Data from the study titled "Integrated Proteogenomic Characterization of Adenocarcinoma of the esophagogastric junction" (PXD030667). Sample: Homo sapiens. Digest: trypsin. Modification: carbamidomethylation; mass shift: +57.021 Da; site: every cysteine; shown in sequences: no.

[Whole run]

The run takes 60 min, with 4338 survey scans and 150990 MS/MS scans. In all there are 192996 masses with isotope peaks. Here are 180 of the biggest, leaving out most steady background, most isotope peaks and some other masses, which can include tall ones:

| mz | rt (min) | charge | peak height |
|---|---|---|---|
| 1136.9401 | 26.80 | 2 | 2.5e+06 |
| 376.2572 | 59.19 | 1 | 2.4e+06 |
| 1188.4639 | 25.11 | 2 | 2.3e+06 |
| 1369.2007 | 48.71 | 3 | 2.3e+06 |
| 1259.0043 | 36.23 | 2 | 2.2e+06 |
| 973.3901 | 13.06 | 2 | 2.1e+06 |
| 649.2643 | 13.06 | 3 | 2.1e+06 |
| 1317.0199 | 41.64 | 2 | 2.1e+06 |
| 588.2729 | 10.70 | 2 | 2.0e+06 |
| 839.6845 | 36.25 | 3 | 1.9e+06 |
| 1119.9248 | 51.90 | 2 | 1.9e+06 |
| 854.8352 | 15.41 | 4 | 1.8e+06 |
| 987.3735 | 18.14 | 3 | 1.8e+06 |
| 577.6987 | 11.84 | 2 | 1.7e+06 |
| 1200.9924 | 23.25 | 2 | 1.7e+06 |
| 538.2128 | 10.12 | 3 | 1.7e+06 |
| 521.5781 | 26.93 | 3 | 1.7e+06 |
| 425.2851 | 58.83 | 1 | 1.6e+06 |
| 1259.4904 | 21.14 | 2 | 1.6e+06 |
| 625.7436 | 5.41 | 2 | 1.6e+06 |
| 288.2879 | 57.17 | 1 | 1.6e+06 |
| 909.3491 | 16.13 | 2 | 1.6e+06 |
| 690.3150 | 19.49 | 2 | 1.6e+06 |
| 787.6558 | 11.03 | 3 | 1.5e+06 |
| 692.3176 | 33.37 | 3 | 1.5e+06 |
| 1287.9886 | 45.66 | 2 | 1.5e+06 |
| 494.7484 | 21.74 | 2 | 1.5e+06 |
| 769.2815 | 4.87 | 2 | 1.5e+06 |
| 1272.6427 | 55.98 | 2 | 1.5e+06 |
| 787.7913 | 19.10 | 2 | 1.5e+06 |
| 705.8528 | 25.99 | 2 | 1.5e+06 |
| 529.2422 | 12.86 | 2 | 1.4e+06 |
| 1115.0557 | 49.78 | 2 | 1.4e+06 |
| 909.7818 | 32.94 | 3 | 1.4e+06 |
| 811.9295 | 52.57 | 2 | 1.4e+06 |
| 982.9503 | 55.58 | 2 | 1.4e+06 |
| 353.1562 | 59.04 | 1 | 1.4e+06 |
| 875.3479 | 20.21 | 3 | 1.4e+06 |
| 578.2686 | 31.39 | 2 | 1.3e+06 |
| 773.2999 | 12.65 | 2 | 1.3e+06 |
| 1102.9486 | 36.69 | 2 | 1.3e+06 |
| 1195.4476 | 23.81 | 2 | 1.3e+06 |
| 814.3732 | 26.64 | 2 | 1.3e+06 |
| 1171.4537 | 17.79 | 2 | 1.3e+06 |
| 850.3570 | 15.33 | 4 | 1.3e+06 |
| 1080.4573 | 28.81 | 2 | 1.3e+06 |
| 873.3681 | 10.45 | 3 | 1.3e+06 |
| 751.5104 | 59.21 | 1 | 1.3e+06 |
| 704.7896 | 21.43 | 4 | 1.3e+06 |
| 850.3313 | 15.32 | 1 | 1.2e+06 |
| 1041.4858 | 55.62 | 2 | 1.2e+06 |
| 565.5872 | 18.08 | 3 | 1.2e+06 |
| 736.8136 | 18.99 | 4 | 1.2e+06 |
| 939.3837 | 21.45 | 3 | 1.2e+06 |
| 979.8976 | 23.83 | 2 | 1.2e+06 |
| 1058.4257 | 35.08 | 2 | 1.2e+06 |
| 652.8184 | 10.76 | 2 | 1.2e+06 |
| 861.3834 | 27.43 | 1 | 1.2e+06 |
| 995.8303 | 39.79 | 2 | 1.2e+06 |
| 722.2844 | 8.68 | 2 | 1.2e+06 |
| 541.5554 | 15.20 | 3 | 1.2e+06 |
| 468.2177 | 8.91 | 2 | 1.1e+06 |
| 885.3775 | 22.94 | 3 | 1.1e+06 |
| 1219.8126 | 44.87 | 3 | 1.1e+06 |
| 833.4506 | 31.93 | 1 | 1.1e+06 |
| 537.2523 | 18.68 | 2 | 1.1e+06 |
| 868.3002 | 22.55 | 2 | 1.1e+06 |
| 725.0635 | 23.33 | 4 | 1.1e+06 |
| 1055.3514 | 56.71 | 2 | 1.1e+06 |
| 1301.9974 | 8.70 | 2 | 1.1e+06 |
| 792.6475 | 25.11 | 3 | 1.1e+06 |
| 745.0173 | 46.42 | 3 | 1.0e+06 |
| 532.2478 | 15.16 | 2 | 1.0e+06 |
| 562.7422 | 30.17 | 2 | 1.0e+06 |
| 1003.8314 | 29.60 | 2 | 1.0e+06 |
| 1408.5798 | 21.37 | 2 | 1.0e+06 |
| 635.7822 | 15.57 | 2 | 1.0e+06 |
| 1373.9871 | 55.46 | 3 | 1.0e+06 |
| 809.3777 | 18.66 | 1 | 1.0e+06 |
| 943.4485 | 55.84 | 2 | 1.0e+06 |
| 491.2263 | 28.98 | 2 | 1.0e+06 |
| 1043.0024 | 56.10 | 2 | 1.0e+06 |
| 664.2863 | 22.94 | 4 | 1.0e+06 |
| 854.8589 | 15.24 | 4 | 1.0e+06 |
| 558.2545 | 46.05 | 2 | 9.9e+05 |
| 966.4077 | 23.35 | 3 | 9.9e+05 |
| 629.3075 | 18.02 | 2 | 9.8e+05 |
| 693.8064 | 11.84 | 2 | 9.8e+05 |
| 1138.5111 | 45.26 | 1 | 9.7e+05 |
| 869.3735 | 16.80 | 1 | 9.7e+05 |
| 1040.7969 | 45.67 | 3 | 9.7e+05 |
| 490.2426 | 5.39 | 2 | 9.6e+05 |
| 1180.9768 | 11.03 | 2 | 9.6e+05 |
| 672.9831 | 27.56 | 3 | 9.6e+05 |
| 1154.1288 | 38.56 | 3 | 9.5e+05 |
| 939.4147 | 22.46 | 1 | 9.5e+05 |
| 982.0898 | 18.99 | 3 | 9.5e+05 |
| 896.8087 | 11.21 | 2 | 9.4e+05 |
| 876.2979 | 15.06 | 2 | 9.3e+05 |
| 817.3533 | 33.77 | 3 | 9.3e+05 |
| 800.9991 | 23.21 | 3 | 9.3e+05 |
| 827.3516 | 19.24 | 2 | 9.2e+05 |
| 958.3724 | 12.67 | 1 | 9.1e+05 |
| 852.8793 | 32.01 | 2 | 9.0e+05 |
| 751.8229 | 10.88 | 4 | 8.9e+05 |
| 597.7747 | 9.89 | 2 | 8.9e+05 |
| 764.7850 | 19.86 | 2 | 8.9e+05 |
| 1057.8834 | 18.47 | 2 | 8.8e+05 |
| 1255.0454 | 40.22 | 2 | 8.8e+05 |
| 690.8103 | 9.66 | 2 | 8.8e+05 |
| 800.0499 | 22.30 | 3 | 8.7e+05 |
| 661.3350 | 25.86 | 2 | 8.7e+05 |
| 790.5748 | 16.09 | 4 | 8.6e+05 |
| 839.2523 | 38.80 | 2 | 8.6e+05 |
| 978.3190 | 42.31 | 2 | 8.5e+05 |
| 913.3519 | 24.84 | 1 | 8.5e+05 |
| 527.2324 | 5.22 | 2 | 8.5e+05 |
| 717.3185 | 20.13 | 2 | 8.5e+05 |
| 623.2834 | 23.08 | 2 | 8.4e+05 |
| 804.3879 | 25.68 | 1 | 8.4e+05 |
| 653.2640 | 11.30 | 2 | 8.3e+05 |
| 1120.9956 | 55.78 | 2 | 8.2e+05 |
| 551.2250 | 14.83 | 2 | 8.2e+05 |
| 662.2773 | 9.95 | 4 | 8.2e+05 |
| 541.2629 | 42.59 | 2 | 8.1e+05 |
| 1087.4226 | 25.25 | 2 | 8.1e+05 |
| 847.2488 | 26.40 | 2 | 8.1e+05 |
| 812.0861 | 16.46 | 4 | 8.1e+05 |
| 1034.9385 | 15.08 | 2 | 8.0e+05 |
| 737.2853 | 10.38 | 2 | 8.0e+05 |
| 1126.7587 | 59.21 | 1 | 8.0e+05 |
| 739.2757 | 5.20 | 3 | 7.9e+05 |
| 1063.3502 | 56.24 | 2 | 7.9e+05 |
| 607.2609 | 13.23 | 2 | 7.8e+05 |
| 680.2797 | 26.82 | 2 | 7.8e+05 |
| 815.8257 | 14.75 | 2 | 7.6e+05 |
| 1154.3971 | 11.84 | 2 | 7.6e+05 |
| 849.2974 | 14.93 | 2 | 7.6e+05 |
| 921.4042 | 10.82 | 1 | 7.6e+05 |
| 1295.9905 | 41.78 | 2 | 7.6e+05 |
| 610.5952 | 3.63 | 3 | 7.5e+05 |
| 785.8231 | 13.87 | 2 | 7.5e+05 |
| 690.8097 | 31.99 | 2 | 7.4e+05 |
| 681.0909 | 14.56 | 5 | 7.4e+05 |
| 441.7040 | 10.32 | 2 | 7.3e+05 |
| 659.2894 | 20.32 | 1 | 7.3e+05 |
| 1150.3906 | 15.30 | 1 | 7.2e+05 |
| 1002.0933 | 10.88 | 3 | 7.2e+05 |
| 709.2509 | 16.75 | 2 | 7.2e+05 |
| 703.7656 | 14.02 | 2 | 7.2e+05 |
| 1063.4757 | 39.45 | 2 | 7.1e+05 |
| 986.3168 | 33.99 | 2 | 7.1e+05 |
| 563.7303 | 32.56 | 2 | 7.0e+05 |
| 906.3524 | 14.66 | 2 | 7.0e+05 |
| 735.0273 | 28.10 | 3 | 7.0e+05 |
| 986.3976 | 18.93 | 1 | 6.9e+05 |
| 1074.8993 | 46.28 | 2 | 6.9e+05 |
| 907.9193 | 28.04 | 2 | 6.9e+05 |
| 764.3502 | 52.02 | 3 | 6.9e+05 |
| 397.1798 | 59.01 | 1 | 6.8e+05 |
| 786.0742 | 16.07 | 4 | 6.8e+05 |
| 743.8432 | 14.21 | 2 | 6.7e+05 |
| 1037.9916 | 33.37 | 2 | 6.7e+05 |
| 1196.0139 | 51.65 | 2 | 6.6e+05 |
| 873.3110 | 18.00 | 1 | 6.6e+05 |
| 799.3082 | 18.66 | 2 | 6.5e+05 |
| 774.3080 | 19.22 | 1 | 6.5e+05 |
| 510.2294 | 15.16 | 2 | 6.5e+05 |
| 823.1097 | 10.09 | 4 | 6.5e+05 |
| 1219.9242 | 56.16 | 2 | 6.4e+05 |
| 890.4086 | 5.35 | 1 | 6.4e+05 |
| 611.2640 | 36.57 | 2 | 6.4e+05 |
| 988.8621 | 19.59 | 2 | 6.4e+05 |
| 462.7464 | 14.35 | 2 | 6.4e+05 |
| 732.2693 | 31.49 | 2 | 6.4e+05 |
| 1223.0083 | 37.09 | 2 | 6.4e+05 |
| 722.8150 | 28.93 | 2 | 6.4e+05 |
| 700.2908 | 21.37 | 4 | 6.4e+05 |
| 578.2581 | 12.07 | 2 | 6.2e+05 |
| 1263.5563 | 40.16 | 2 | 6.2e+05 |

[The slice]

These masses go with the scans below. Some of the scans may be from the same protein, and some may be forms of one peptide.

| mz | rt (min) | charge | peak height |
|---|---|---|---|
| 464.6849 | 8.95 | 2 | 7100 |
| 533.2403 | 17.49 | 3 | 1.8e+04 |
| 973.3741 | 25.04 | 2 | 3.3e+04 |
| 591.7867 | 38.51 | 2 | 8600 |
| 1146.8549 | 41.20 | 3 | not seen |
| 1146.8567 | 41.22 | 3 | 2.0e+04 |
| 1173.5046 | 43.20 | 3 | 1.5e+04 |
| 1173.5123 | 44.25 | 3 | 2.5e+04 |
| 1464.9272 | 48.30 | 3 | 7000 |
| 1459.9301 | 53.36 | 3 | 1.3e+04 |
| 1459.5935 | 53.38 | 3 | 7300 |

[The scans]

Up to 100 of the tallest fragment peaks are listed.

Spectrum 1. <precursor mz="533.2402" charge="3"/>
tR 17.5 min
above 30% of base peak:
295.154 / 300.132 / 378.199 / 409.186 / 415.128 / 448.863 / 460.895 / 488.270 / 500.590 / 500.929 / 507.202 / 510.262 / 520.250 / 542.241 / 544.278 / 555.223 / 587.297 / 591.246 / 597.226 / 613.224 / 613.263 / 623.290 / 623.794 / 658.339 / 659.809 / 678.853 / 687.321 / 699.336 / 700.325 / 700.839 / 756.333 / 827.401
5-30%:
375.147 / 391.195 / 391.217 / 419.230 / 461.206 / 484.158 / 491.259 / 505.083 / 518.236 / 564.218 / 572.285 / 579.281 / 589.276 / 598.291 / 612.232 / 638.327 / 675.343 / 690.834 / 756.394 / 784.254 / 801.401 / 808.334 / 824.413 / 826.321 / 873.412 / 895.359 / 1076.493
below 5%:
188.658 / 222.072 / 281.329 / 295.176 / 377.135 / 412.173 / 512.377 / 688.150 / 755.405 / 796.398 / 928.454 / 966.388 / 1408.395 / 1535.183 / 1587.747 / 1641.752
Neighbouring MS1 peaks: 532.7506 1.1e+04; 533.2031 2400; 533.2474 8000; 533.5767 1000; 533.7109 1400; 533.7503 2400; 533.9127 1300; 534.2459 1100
Fragment ions: 587.297 (y5); 658.339 (y6 +A); 378.199 (y7²⁺ +P); 687.321 (y12²⁺); 579.281 (b5); 613.263 (b11²⁺); 824.413 (y8-H3PO4); 638.327 (y12-H3PO4²⁺); 826.321 (b7-NH3); 555.223 (b10-NH3²⁺); 500.590 (prec-H3PO4³⁺); 500.929 (prec-H3PO4³⁺+i)
Candidate peptides: {"SHKEPPS(ph)PADVPEK": "99%"}
Source protein: Phosphofurin acidic cluster sorting protein 2 (PACS2, Q86VP3)

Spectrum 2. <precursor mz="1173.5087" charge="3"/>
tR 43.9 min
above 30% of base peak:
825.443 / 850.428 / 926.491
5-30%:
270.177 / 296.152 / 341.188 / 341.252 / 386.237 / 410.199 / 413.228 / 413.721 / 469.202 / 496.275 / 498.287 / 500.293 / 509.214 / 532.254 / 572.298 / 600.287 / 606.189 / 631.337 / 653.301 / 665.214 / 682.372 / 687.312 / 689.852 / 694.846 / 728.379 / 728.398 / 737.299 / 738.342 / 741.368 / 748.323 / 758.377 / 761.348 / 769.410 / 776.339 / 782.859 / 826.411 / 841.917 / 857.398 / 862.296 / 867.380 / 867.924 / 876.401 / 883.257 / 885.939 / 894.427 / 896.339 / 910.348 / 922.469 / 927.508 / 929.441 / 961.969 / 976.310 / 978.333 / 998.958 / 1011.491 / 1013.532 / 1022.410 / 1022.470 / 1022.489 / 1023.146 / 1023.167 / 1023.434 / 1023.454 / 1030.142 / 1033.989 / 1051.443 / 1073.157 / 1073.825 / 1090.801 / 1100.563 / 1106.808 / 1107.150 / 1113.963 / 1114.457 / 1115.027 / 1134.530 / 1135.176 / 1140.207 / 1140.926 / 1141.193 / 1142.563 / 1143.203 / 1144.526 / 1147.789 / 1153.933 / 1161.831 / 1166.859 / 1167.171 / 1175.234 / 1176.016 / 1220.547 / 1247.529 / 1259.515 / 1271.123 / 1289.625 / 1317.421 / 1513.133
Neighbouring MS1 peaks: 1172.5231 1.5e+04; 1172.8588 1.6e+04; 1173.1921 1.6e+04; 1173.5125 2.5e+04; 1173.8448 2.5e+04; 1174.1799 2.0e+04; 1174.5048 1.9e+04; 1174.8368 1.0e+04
Fragment ions: 386.237 (y4); 631.337 (y7 +SAS); 728.398 (y8 +P); 825.443 (y9 +P); 413.228 (y9²⁺); 926.491 (y10 +T); 1013.532 (y11 +S); 1100.563 (y12 +S); 758.377 (y17²⁺); 850.428 (y19²⁺ +PS); 885.939 (y20²⁺ +A); 270.177 (b3 +VGI); 498.287 (b5 +VE); 682.372 (b7 +PS); 769.410 (b8 +S); 841.917 (y19-NH3²⁺)
Candidate peptides: {"VGIVEPSSATS(ph)GDS(ph)DDAAPSGSGTLSSTPPSASPAAK": "25%", "VGIVEPSSAT(ph)S(ph)GDSDDAAPSGSGTLSSTPPSASPAAK": "15%", "VGIVEPSSAT(ph)SGDS(ph)DDAAPSGSGTLSSTPPSASPAAK": "15%", "VGIVEPSS(ph)ATS(ph)GDSDDAAPSGSGTLSSTPPSASPAAK": "10%"}
Localization is not certain.
Source protein: Phosphofurin acidic cluster sorting protein 2 (PACS2, Q86VP3), if the peptide is right

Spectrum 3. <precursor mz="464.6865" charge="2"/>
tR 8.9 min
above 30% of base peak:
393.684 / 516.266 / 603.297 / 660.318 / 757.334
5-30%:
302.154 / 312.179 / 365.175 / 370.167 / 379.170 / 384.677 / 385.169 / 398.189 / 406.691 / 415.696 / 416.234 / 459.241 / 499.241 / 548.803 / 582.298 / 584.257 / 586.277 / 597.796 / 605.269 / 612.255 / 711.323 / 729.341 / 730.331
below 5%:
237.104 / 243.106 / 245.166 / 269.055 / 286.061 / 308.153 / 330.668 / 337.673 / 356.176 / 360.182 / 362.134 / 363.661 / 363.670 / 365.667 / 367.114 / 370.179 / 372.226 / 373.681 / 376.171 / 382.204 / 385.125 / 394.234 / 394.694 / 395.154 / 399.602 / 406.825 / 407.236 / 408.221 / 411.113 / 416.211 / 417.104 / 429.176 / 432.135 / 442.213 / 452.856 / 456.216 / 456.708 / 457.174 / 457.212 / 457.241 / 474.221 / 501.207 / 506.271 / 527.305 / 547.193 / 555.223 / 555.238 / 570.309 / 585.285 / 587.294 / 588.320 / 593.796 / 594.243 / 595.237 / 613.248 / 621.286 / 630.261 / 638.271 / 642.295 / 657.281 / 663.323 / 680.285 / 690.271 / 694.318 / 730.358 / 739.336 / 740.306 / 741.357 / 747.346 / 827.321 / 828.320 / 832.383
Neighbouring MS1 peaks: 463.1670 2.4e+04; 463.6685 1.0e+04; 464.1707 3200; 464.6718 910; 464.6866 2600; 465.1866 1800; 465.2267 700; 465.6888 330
Fragment ions: 312.179 (y2 +HR); 459.241 (y3 +F); 516.266 (y4 +G); 603.297 (y5 +S); 302.154 (y5²⁺); 660.318 (y6 +G); 330.668 (y6²⁺); 827.321 (y7 +S(ph)); 269.055 (b2 +TS(ph)); 442.213 (y3-NH3); 499.241 (y4-NH3); 585.285 (y5-H2O); 586.277 (y5-NH3); 729.341 (y7-H3PO4); 365.175 (y7-H3PO4²⁺); 415.696 (prec-H3PO4²⁺)
Candidate peptides: {"TS(ph)GSGFHR": "85%", "T(ph)SGSGFHR": "10%"}
Localization is not certain.
Source protein: Pre-mRNA-splicing regulator WTAP (WTAP, Q15007)

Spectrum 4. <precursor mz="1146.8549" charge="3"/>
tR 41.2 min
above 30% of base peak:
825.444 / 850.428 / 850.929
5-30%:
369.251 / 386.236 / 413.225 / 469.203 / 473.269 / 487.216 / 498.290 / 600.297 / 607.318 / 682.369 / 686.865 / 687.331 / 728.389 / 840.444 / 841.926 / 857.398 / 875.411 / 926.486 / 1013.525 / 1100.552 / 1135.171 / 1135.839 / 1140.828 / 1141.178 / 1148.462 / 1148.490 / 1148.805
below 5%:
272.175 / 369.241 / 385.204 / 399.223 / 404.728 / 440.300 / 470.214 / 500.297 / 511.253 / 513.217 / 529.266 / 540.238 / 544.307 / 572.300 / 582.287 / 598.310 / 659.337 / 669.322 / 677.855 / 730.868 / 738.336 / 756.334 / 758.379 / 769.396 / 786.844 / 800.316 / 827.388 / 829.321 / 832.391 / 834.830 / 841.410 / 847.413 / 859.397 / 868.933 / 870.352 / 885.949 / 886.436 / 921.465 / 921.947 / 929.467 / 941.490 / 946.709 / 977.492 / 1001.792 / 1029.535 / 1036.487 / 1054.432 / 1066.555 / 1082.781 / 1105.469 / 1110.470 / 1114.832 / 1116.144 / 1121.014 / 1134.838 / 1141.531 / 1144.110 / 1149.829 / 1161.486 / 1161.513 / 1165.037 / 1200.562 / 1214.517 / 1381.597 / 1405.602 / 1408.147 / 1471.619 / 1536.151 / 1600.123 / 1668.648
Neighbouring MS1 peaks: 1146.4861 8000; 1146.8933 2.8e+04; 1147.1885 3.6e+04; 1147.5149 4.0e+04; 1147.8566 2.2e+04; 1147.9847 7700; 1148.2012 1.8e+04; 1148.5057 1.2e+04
Fragment ions: 386.236 (y4); 473.269 (y5 +S); 544.307 (y6 +A); 728.389 (y8 +PS); 825.444 (y9 +P); 413.225 (y9²⁺); 926.486 (y10 +T); 1013.525 (y11 +S); 1100.552 (y12 +S); 607.318 (y13²⁺ +L); 758.379 (y17²⁺); 850.428 (y19²⁺ +PS); 885.949 (y20²⁺ +A); 921.465 (y21²⁺ +A); 1036.487 (y23²⁺ +DD); 369.251 (b4); 498.290 (b5 +E); 682.369 (b7 +PS); 769.396 (b8 +S); 840.444 (b9 +A); 941.490 (b10 +T); 1200.562 (b13 +SGD); 1668.648 (b17); 598.310 (y13-H2O²⁺); 677.855 (y15-NH3²⁺); 841.410 (y19-H2O²⁺); 841.926 (y19-NH3²⁺); 1140.828 (prec-H2O³⁺); 1141.178 (prec-NH3³⁺); 399.223 (int. GIVE); 487.216 (int. PSGSGT); 850.929 (y19²⁺+i)
Candidate peptides: {"VGIVEPSSATSGDS(ph)DDAAPSGSGTLSSTPPSASPAAK": "75%", "VGIVEPSSATS(ph)GDSDDAAPSGSGTLSSTPPSASPAAK": "25%"}
Localization is not certain.
Source protein: Phosphofurin acidic cluster sorting protein 2 (PACS2, Q86VP3)

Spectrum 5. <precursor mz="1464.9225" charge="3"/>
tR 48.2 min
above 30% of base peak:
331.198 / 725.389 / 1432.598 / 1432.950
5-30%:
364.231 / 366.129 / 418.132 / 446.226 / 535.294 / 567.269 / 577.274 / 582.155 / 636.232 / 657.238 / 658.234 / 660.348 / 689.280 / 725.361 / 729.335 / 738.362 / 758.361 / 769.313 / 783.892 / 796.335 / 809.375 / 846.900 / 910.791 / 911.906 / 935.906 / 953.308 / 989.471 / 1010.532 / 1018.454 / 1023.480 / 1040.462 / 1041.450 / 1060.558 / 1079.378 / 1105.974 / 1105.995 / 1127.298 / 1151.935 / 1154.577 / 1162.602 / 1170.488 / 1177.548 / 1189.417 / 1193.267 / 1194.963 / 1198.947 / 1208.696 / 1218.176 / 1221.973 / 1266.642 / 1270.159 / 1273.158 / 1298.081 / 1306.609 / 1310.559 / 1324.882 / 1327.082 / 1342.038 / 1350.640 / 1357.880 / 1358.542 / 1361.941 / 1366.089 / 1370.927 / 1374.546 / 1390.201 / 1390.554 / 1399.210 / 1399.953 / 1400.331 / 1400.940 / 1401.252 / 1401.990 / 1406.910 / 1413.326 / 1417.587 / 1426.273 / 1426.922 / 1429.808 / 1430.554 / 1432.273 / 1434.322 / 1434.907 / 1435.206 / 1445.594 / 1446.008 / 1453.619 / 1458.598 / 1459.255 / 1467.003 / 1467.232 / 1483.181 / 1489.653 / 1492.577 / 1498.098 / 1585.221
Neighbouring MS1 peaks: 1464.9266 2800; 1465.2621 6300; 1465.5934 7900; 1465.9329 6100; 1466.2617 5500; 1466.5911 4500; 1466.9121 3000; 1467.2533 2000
Fragment ions: 331.198 (y3 +PSK); 446.226 (y4 +D); 660.348 (y6 +TL); 1177.548 (y11); 1306.609 (y12 +E); 846.900 (y15²⁺ +EKE); 1040.462 (y18²⁺ +EEE); 364.231 (b3 +IIH); 725.389 (b6 +FVD); 1010.532 (b9 +GDI); 1221.973 (b19²⁺); 1430.554 (b23-H3PO4²⁺); 1432.273 (prec-H3PO4³⁺); 1459.255 (prec-NH3³⁺)
Candidate peptides: {"IIHFVDGDIM(ox)EEY(ph)S(ph)TEEEEEEEKEEQSTNSTLDPSK": "35%", "IIHFVDGDIM(ox)EEYS(ph)T(ph)EEEEEEEKEEQSTNSTLDPSK": "30%", "IIHFVDGDIM(ox)EEY(ph)ST(ph)EEEEEEEKEEQSTNSTLDPSK": "10%"}
Localization is not certain.
Source protein: Protein FAM177B (FAM177B, A6PVY3), if the peptide is right

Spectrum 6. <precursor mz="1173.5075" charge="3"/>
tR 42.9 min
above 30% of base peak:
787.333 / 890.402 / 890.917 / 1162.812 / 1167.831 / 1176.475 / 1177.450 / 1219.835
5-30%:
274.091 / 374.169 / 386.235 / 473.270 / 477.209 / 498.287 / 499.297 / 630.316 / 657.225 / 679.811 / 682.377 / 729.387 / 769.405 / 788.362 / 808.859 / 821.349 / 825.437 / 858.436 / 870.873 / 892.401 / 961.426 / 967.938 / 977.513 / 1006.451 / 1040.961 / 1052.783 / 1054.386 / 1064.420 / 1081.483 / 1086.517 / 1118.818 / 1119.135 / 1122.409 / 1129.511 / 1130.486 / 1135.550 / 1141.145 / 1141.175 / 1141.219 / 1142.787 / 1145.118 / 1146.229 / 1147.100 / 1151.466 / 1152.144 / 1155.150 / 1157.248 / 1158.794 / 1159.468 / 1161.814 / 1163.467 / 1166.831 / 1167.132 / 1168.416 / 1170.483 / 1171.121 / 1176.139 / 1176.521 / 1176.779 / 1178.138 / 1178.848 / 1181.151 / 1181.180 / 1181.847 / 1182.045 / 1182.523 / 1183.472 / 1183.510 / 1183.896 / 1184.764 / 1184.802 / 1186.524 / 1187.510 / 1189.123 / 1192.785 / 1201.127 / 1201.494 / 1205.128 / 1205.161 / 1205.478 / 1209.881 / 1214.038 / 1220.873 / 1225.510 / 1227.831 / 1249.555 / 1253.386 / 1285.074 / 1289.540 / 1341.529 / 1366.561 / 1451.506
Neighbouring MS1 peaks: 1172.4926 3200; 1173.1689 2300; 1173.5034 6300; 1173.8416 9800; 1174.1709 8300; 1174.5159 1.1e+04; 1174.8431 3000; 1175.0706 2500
Fragment ions: 386.235 (y4); 473.270 (y5 +S); 825.437 (y9); 1006.451 (y10 +T(ph)); 890.402 (y19²⁺); 498.287 (b5); 682.377 (b7 +PS); 769.405 (b8 +S); 1167.831 (prec-NH3³⁺)
Candidate peptides: {"VGIVEPSSATS(ph)GDSDDAAPSGSGTLSST(ph)PPSASPAAK": "25%", "VGIVEPSSATSGDS(ph)DDAAPSGSGTLSST(ph)PPSASPAAK": "15%", "VGIVEPSSAT(ph)SGDSDDAAPSGSGTLSST(ph)PPSASPAAK": "15%", "VGIVEPSS(ph)ATSGDSDDAAPSGSGTLSST(ph)PPSASPAAK": "5%"}
Localization is not certain.
Source protein: Phosphofurin acidic cluster sorting protein 2 (PACS2, Q86VP3), if the peptide is right

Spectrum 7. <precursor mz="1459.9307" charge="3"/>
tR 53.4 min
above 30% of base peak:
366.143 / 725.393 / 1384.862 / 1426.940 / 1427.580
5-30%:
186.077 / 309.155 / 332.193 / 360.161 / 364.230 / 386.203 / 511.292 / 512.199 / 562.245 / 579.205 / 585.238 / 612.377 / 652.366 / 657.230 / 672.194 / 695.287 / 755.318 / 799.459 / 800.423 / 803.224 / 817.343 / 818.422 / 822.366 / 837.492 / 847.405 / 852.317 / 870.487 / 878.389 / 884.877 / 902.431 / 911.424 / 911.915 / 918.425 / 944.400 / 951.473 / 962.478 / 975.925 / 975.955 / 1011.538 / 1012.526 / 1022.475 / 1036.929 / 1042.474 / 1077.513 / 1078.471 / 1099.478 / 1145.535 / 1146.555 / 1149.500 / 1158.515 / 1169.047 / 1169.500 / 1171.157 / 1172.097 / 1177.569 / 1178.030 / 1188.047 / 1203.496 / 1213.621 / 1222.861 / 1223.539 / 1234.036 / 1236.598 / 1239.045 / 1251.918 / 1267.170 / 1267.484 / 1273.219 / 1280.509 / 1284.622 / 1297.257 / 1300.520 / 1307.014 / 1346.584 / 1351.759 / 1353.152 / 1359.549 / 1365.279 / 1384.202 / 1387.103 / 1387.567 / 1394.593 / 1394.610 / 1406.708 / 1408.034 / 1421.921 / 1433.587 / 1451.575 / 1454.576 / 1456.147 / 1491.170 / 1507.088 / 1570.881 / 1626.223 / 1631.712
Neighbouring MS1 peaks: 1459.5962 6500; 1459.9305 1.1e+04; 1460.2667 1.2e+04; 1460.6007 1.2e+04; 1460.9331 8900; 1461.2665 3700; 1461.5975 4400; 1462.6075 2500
Fragment ions: 962.478 (y9); 1177.569 (y11 +QS); 911.424 (y16²⁺); 975.955 (y17²⁺ +E); 1169.500 (y20²⁺ +EEE); 1234.036 (y21²⁺ +E); 1408.034 (y23²⁺ +S(ph)T(ph)); 1384.202 (y34³⁺); 364.230 (b3 +IIH); 725.393 (b6 +FVD); 902.431 (y16-H2O²⁺); 1631.712 (b14-H3PO4); 1426.940 (prec-H3PO4³⁺)
Candidate peptides: {"IIHFVDGDIMEEYS(ph)T(ph)EEEEEEEKEEQSTNSTLDPSK picked at isotope +1": "15%", "IIHFVDGDIMEEY(ph)S(ph)TEEEEEEEKEEQSTNSTLDPSK picked at isotope +1": "15%", "T(ph)CQLNGHWSGSQPHCSGDATGTCGDPGTPGHGSRQESNFR": "10%"}
Source protein: Protein FAM177B (FAM177B, A6PVY3), if the peptide is right

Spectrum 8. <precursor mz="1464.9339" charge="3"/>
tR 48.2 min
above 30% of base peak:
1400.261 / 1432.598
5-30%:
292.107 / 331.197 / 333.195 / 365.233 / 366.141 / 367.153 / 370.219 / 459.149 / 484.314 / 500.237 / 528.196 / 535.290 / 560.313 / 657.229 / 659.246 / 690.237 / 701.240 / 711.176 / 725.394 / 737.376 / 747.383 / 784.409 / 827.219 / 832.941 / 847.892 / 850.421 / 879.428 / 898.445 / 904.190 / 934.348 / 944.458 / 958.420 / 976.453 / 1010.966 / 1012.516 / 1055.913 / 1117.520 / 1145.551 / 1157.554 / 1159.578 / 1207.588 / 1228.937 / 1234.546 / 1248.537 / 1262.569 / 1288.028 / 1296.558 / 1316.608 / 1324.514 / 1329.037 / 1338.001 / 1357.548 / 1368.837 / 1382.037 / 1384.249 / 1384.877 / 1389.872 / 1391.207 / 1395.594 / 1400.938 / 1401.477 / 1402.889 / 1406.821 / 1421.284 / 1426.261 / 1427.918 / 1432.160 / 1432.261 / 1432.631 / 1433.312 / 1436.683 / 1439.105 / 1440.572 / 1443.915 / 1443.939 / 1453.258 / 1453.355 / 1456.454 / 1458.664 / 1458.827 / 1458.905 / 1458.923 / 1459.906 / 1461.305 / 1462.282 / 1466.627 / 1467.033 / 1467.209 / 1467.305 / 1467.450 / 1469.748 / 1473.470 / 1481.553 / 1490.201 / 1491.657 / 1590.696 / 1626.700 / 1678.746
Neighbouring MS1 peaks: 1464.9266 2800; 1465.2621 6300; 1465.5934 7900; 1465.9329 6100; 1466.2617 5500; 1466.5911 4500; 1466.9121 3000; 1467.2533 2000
Fragment ions: 331.197 (y3 +PSK); 747.383 (y7); 1055.913 (y17²⁺); 725.394 (b6); 1157.554 (b10); 944.458 (y9-H3PO4); 1440.572 (y24-H3PO4²⁺); 879.428 (b8-H2O); 1432.261 (prec-H3PO4³⁺); 1458.923 (prec-H2O³⁺)
Candidate peptides: {"IIHFVDGDIM(ox)EEYSTEEEEEEEKEEQS(ph)T(ph)NSTLDPSK": "20%", "IIHFVDGDIM(ox)EEYS(ph)TEEEEEEEKEEQST(ph)NSTLDPSK": "10%", "IIHFVDGDIM(ox)EEYS(ph)TEEEEEEEKEEQS(ph)TNSTLDPSK": "5%", "IIHFVDGDIM(ox)EEY(ph)STEEEEEEEKEEQST(ph)NSTLDPSK": "5%"}
Localization is not certain.
Source protein: Protein FAM177B (FAM177B, A6PVY3), if the peptide is right

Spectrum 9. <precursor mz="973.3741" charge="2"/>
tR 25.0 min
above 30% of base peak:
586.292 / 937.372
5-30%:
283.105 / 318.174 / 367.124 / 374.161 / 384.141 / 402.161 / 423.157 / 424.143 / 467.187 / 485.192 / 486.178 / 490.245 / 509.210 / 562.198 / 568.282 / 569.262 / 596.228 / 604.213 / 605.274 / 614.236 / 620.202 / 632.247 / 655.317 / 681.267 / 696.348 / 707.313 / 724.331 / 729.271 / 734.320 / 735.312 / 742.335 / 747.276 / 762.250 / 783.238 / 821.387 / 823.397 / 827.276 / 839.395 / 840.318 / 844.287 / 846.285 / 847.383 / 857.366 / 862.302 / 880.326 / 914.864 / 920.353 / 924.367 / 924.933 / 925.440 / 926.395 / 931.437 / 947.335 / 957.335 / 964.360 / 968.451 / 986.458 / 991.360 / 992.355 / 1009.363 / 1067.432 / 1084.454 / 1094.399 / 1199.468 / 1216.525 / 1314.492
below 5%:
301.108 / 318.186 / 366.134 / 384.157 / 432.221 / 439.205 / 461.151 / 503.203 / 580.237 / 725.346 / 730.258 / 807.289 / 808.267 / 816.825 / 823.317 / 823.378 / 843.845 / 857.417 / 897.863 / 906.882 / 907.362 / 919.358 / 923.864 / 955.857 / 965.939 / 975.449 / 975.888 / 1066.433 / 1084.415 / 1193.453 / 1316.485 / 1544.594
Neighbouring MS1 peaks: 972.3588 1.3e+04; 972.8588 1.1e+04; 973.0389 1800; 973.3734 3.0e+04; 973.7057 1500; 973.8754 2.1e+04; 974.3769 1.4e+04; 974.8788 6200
Fragment ions: 318.174 (y3 +GNK); 432.221 (y4 +N); 586.292 (y6 +PG); 840.318 (y8 +SS(ph)); 937.372 (y9 +P); 1084.454 (y10 +F); 1199.468 (y11 +D); 1314.492 (y12 +D); 1544.594 (y14 +TE); 823.317 (y15²⁺ +T); 880.326 (y16²⁺ +N); 301.108 (b3 +EGN); 402.161 (b4 +T); 503.203 (b5 +T); 632.247 (b6 +E); 747.276 (b7 +D); 862.302 (b8 +D); 1009.363 (b9 +F); 1193.453 (b11 +PS); 569.262 (y6-NH3); 655.317 (y7-H3PO4); 742.335 (y8-H3PO4); 839.395 (y9-H3PO4); 919.358 (y9-H2O); 920.353 (y9-NH3); 986.458 (y10-H3PO4); 1066.433 (y10-H2O); 1067.432 (y10-NH3); 1216.525 (y12-H3PO4); 283.105 (b3-H2O); 485.192 (b5-H2O); 486.178 (b5-NH3); 614.236 (b6-H2O); 729.271 (b7-H2O); 730.258 (b7-NH3); 844.287 (b8-H2O); 991.360 (b9-H2O); 992.355 (b9-NH3); 924.367 (prec-H3PO4²⁺); 964.360 (prec-H2O²⁺); 461.151 (int. TEDD); 620.202 (int. PSS(ph)PGN)
Candidate peptides: {"EGNTTEDDFPSS(ph)PGNGNK": "95%"}
Source protein: Pre-mRNA-splicing regulator WTAP (WTAP, Q15007)

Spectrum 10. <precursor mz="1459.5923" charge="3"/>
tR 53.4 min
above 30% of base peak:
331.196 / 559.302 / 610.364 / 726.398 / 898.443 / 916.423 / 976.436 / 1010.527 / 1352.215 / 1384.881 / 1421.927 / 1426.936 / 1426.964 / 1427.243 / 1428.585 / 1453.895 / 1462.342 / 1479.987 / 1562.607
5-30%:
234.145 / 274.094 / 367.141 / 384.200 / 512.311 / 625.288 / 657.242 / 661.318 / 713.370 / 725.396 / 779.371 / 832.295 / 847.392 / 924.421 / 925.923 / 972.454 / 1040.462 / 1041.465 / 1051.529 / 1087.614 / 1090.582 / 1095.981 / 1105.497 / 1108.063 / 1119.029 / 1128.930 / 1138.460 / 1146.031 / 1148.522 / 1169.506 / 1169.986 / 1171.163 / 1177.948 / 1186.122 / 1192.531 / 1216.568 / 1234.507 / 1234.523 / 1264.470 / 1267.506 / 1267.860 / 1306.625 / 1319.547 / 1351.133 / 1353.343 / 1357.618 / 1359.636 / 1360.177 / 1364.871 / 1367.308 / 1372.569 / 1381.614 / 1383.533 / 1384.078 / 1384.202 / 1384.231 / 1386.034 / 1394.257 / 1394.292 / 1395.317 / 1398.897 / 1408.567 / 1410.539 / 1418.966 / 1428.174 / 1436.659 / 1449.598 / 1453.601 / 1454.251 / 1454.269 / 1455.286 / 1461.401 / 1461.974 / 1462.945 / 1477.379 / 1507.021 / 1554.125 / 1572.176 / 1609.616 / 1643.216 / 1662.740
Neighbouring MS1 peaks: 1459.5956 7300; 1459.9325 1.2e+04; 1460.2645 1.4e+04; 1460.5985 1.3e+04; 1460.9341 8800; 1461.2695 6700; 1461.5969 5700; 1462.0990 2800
Fragment ions: 234.145 (y2 +SK); 331.196 (y3 +P); 559.302 (y5 +LD); 1040.462 (y18²⁺); 1169.506 (y20²⁺ +EE); 1384.202 (y34³⁺); 610.364 (b5); 725.396 (b6 +D); 1010.527 (b9 +GDI); 1095.981 (y19-H2O²⁺); 1609.616 (y26-H2O²⁺); 1426.936 (prec-H3PO4³⁺); 1453.601 (prec-H2O³⁺); 384.200 (int. HFV)
Candidate peptides: {"IIHFVDGDIMEEY(ph)S(ph)TEEEEEEEKEEQSTNSTLDPSK": "20%", "IIHFVDGDIMEEYSTEEEEEEEKEEQS(ph)TNS(ph)TLDPSK": "5%", "IIHFVDGDIMEEY(ph)STEEEEEEEKEEQS(ph)TNSTLDPSK": "5%", "IIHFVDGDIMEEYS(ph)T(ph)EEEEEEEKEEQSTNSTLDPSK": "5%"}
Localization is not certain.
Source protein: Protein FAM177B (FAM177B, A6PVY3), if the peptide is right

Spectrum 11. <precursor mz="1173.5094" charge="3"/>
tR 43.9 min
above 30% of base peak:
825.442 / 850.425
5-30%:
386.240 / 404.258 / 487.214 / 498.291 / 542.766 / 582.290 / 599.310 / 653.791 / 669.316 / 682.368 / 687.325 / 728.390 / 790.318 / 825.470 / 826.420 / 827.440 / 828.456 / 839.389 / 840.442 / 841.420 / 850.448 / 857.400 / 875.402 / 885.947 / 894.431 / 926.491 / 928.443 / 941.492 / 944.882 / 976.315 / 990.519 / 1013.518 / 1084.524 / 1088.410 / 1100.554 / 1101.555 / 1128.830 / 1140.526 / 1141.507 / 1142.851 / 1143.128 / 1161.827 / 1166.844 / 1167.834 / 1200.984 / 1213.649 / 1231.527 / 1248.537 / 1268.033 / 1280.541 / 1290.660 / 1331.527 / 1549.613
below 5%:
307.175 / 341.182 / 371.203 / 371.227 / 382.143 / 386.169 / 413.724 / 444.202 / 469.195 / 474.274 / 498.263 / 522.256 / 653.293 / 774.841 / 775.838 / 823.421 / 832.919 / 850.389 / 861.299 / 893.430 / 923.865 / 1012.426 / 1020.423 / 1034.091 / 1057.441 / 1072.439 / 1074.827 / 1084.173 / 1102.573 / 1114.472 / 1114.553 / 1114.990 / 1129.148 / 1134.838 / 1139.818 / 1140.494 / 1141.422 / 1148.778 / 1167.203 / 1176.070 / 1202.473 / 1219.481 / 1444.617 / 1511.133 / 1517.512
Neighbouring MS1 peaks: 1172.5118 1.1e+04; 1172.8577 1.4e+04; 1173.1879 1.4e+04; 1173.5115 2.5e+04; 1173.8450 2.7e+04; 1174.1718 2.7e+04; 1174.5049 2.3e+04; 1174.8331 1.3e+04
Fragment ions: 386.240 (y4); 728.390 (y8); 825.442 (y9 +P); 926.491 (y10 +T); 1013.518 (y11 +S); 1100.554 (y12 +S); 1213.649 (y13 +L); 850.425 (y19²⁺); 885.947 (y20²⁺ +A); 1511.133 (y32²⁺); 498.291 (b5); 682.368 (b7 +PS); 840.442 (b9 +SA); 941.492 (b10 +T); 1280.541 (b13 +S(ph)GD); 498.263 (y11-H2O²⁺); 841.420 (y19-H2O²⁺); 1331.527 (y28-NH3²⁺); 1167.834 (prec-NH3³⁺); 386.169 (int. PSGSG); 487.214 (int. PSGSGT); 1101.555 (y12+i)
Candidate peptides: {"VGIVEPSSATS(ph)GDS(ph)DDAAPSGSGTLSSTPPSASPAAK": "65%"}
Source protein: Phosphofurin acidic cluster sorting protein 2 (PACS2, Q86VP3), if the peptide is right

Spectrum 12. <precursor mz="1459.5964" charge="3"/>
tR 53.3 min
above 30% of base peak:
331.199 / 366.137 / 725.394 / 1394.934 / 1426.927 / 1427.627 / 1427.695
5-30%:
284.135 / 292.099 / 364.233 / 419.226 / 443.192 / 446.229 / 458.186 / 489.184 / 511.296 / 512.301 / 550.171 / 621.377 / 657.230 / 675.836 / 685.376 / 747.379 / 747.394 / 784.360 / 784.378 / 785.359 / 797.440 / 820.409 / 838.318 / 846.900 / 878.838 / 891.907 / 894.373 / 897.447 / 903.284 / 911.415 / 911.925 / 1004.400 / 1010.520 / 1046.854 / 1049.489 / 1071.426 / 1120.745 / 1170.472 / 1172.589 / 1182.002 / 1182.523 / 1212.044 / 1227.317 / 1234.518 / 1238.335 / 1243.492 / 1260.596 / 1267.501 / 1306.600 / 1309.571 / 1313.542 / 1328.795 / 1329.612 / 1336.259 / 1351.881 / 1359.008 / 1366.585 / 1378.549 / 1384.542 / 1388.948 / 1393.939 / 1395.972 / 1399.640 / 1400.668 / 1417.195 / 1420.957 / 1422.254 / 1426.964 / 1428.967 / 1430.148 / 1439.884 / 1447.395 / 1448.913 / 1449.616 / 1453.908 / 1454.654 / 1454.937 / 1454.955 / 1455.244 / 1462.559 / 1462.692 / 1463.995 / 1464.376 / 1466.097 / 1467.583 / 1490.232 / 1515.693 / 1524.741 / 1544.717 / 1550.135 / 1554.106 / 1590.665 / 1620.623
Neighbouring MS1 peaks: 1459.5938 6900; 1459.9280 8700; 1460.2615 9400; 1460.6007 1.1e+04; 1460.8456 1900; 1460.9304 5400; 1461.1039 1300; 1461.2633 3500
Fragment ions: 331.199 (y3 +PSK); 446.229 (y4 +D); 747.394 (y7 +STL); 1306.600 (y12); 846.900 (y15²⁺ +EKE); 911.415 (y16²⁺ +E); 1554.106 (y25²⁺); 364.233 (b3 +IIH); 511.296 (b4 +F); 725.394 (b6 +VD); 897.447 (b8 +GD); 1010.520 (b9 +I); 1399.640 (b12 +MEE); 1544.717 (b13-H2O); 1462.559 (b23-H2O²⁺); 1426.927 (prec-H3PO4³⁺); 1453.908 (prec-NH3³⁺); 911.925 (y16²⁺+i)
Candidate peptides: {"IIHFVDGDIMEEYS(ph)T(ph)EEEEEEEKEEQSTNSTLDPSK": "40%", "IIHFVDGDIMEEY(ph)S(ph)TEEEEEEEKEEQSTNSTLDPSK": "25%", "IIHFVDGDIMEEY(ph)ST(ph)EEEEEEEKEEQSTNSTLDPSK": "10%"}
Localization is not certain.
Source protein: Protein FAM177B (FAM177B, A6PVY3), if the peptide is right

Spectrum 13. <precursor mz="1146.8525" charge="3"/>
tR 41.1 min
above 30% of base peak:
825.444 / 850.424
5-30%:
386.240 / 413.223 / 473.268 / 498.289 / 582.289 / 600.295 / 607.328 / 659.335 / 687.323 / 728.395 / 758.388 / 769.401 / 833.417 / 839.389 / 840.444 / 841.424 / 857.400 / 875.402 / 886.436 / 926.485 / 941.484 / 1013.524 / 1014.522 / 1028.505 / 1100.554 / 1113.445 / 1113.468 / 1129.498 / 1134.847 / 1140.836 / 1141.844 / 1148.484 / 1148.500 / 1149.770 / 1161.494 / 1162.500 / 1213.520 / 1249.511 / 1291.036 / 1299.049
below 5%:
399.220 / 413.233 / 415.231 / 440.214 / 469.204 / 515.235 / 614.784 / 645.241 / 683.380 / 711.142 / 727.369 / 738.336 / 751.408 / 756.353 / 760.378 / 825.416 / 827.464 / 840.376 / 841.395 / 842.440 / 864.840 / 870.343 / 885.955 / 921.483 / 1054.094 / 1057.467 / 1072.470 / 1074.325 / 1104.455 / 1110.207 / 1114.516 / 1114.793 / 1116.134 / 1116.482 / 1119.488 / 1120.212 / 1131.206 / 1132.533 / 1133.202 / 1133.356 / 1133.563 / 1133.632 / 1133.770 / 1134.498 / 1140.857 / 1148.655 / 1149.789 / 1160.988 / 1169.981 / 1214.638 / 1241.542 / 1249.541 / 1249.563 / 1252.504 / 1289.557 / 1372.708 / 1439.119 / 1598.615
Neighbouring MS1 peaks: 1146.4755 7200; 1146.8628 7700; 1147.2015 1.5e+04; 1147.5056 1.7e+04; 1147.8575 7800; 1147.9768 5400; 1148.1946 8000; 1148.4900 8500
Fragment ions: 386.240 (y4); 473.268 (y5 +S); 728.395 (y8 +PSA); 825.444 (y9 +P); 413.223 (y9²⁺); 926.485 (y10 +T); 1013.524 (y11 +S); 1100.554 (y12 +S); 607.328 (y13²⁺ +L); 758.388 (y17²⁺); 850.424 (y19²⁺ +PS); 885.955 (y20²⁺ +A); 921.483 (y21²⁺ +A); 1249.541 (y27²⁺); 498.289 (b5); 769.401 (b8 +PSS); 840.444 (b9 +A); 941.484 (b10 +T); 841.424 (y19-H2O²⁺); 1291.036 (y28-H2O²⁺); 751.408 (b8-H2O); 1140.857 (prec-H2O³⁺); 399.220 (int. GIVE); 440.214 (int. PPSAS)
Candidate peptides: {"VGIVEPSSATSGDS(ph)DDAAPSGSGTLSSTPPSASPAAK": "40%", "VGIVEPSSATS(ph)GDSDDAAPSGSGTLSSTPPSASPAAK": "30%"}
Localization is not certain.
Source protein: Phosphofurin acidic cluster sorting protein 2 (PACS2, Q86VP3), if the peptide is right

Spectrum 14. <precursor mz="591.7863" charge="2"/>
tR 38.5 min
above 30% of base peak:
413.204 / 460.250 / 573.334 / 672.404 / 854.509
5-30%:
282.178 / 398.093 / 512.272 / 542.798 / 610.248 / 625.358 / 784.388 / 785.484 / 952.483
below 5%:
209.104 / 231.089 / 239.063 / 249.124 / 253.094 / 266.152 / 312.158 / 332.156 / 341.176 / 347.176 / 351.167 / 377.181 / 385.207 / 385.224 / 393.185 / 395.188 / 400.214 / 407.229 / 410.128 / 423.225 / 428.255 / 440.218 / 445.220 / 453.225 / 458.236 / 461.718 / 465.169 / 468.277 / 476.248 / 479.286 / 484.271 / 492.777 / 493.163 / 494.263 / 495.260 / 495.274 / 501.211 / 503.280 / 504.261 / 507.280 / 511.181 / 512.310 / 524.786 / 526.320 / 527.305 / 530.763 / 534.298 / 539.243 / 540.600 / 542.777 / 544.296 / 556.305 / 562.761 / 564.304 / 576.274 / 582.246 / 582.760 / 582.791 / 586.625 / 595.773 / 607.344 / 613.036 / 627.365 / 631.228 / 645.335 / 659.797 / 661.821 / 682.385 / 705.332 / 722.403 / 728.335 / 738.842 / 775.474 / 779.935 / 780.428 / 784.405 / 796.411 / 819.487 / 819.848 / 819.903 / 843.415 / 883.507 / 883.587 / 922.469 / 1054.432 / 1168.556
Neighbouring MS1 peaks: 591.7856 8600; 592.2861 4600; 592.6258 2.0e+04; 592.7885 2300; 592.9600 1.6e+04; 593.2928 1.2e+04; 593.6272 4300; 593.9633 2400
Fragment ions: 460.250 (y4); 573.334 (y5 +I); 672.404 (y6 +V); 785.484 (y7 +L); 952.483 (y8 +S(ph)); 398.093 (b3 +TES(ph)); 511.181 (b4 +L); 610.248 (b5 +V); 556.305 (y5-NH3); 854.509 (y8-H3PO4); 413.204 (b4-H3PO4); 493.163 (b4-H2O); 512.272 (b5-H3PO4); 625.358 (b6-H3PO4); 722.403 (b7-H3PO4); 542.798 (prec-H3PO4²⁺); 582.791 (prec-H2O²⁺); 410.128 (int. ES(ph)L)
Candidate peptides: {"TES(ph)LVIPSTR": "99%"}
Source protein: Phosphofurin acidic cluster sorting protein 2 (PACS2, Q86VP3)

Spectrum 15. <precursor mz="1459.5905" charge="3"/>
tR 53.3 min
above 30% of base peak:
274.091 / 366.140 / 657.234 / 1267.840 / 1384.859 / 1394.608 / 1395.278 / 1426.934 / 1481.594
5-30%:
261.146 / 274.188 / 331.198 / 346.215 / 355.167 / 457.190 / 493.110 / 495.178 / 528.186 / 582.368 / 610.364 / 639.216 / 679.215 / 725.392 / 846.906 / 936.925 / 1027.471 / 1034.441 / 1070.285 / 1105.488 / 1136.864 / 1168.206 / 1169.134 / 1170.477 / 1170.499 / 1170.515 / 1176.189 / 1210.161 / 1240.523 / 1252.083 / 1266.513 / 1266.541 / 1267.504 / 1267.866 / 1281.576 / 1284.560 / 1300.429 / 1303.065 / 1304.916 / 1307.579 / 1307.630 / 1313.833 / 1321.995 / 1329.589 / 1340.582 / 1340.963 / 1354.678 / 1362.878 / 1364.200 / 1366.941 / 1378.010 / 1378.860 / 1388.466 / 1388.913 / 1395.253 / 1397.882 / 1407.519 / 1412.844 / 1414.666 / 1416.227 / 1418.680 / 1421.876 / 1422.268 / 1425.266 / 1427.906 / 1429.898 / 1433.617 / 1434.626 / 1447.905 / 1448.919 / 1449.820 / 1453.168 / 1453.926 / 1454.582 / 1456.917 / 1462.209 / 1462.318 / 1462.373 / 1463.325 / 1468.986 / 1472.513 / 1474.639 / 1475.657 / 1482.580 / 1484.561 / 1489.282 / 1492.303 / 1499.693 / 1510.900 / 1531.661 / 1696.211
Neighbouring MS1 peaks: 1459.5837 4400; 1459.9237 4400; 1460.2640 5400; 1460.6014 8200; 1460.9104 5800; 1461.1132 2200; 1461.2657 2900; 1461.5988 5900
Fragment ions: 331.198 (y3 +PSK); 610.364 (b5); 725.392 (b6 +D); 1426.934 (prec-H3PO4³⁺); 1453.926 (prec-NH3³⁺)
Candidate peptides: {"IIHFVDGDIMEEYSTEEEEEEEKEEQS(ph)TNS(ph)TLDPSK": "10%", "PSSSVSLLCRPVCRPACCVPVPSCCAPTSSCQPS(ph)CCR": "10%", "IIHFVDGDIMEEYSTEEEEEEEKEEQS(ph)TNST(ph)LDPSK": "5%", "IIHFVDGDIMEEYSTEEEEEEEKEEQST(ph)NS(ph)TLDPSK": "5%"}
Source protein: Protein FAM177B (FAM177B, A6PVY3), if the peptide is right

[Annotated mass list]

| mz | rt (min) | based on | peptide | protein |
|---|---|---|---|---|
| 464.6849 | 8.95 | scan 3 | TS(ph)GSGFHR (site uncertain) | WTAP |
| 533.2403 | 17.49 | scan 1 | SHKEPPS(ph)PADVPEK | PACS2 |
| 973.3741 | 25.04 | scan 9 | EGNTTEDDFPSS(ph)PGNGNK | WTAP |
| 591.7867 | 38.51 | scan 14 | TES(ph)LVIPSTR | PACS2 |
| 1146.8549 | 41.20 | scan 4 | VGIVEPSSATSGDS(ph)DDAAPSGSGTLSSTPPSASPAAK (site uncertain) | PACS2 |
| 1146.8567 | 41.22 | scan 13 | VGIVEPSSATSGDS(ph)DDAAPSGSGTLSSTPPSASPAAK (only a guess) | PACS2, if the peptide is right |
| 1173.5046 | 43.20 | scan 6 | VGIVEPSSATS(ph)GDSDDAAPSGSGTLSST(ph)PPSASPAAK (only a guess) | PACS2, if the peptide is right |
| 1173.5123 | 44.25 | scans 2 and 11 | VGIVEPSSATS(ph)GDS(ph)DDAAPSGSGTLSSTPPSASPAAK (uncertain) | PACS2, if the peptide is right |
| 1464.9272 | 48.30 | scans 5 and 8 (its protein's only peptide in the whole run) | IIHFVDGDIM(ox)EEY(ph)S(ph)TEEEEEEEKEEQSTNSTLDPSK (only a guess) | FAM177B, if the peptide is right (rests on one peptide) |
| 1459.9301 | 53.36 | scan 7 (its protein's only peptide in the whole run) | IIHFVDGDIMEEYS(ph)T(ph)EEEEEEEKEEQSTNSTLDPSK picked at isotope +1 (only a guess) | FAM177B, if the peptide is right (rests on one peptide) |
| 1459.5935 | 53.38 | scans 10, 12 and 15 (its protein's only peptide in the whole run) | IIHFVDGDIMEEYS(ph)T(ph)EEEEEEEKEEQSTNSTLDPSK (only a guess) | FAM177B, if the peptide is right (rests on one peptide) |

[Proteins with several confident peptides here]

- Scans 1, 4 and 14: 3 peptides of Phosphofurin acidic cluster sorting protein 2 (PACS2, Q86VP3). These scans cover residues 343-356, 414-423 and 681-717 of its 889 residues. Scans 2, 6, 11 and 13 may belong here too.
- Scans 3 and 9: 2 peptides of Pre-mRNA-splicing regulator WTAP (WTAP, Q15007). These scans cover residues 287-312 of its 396 residues.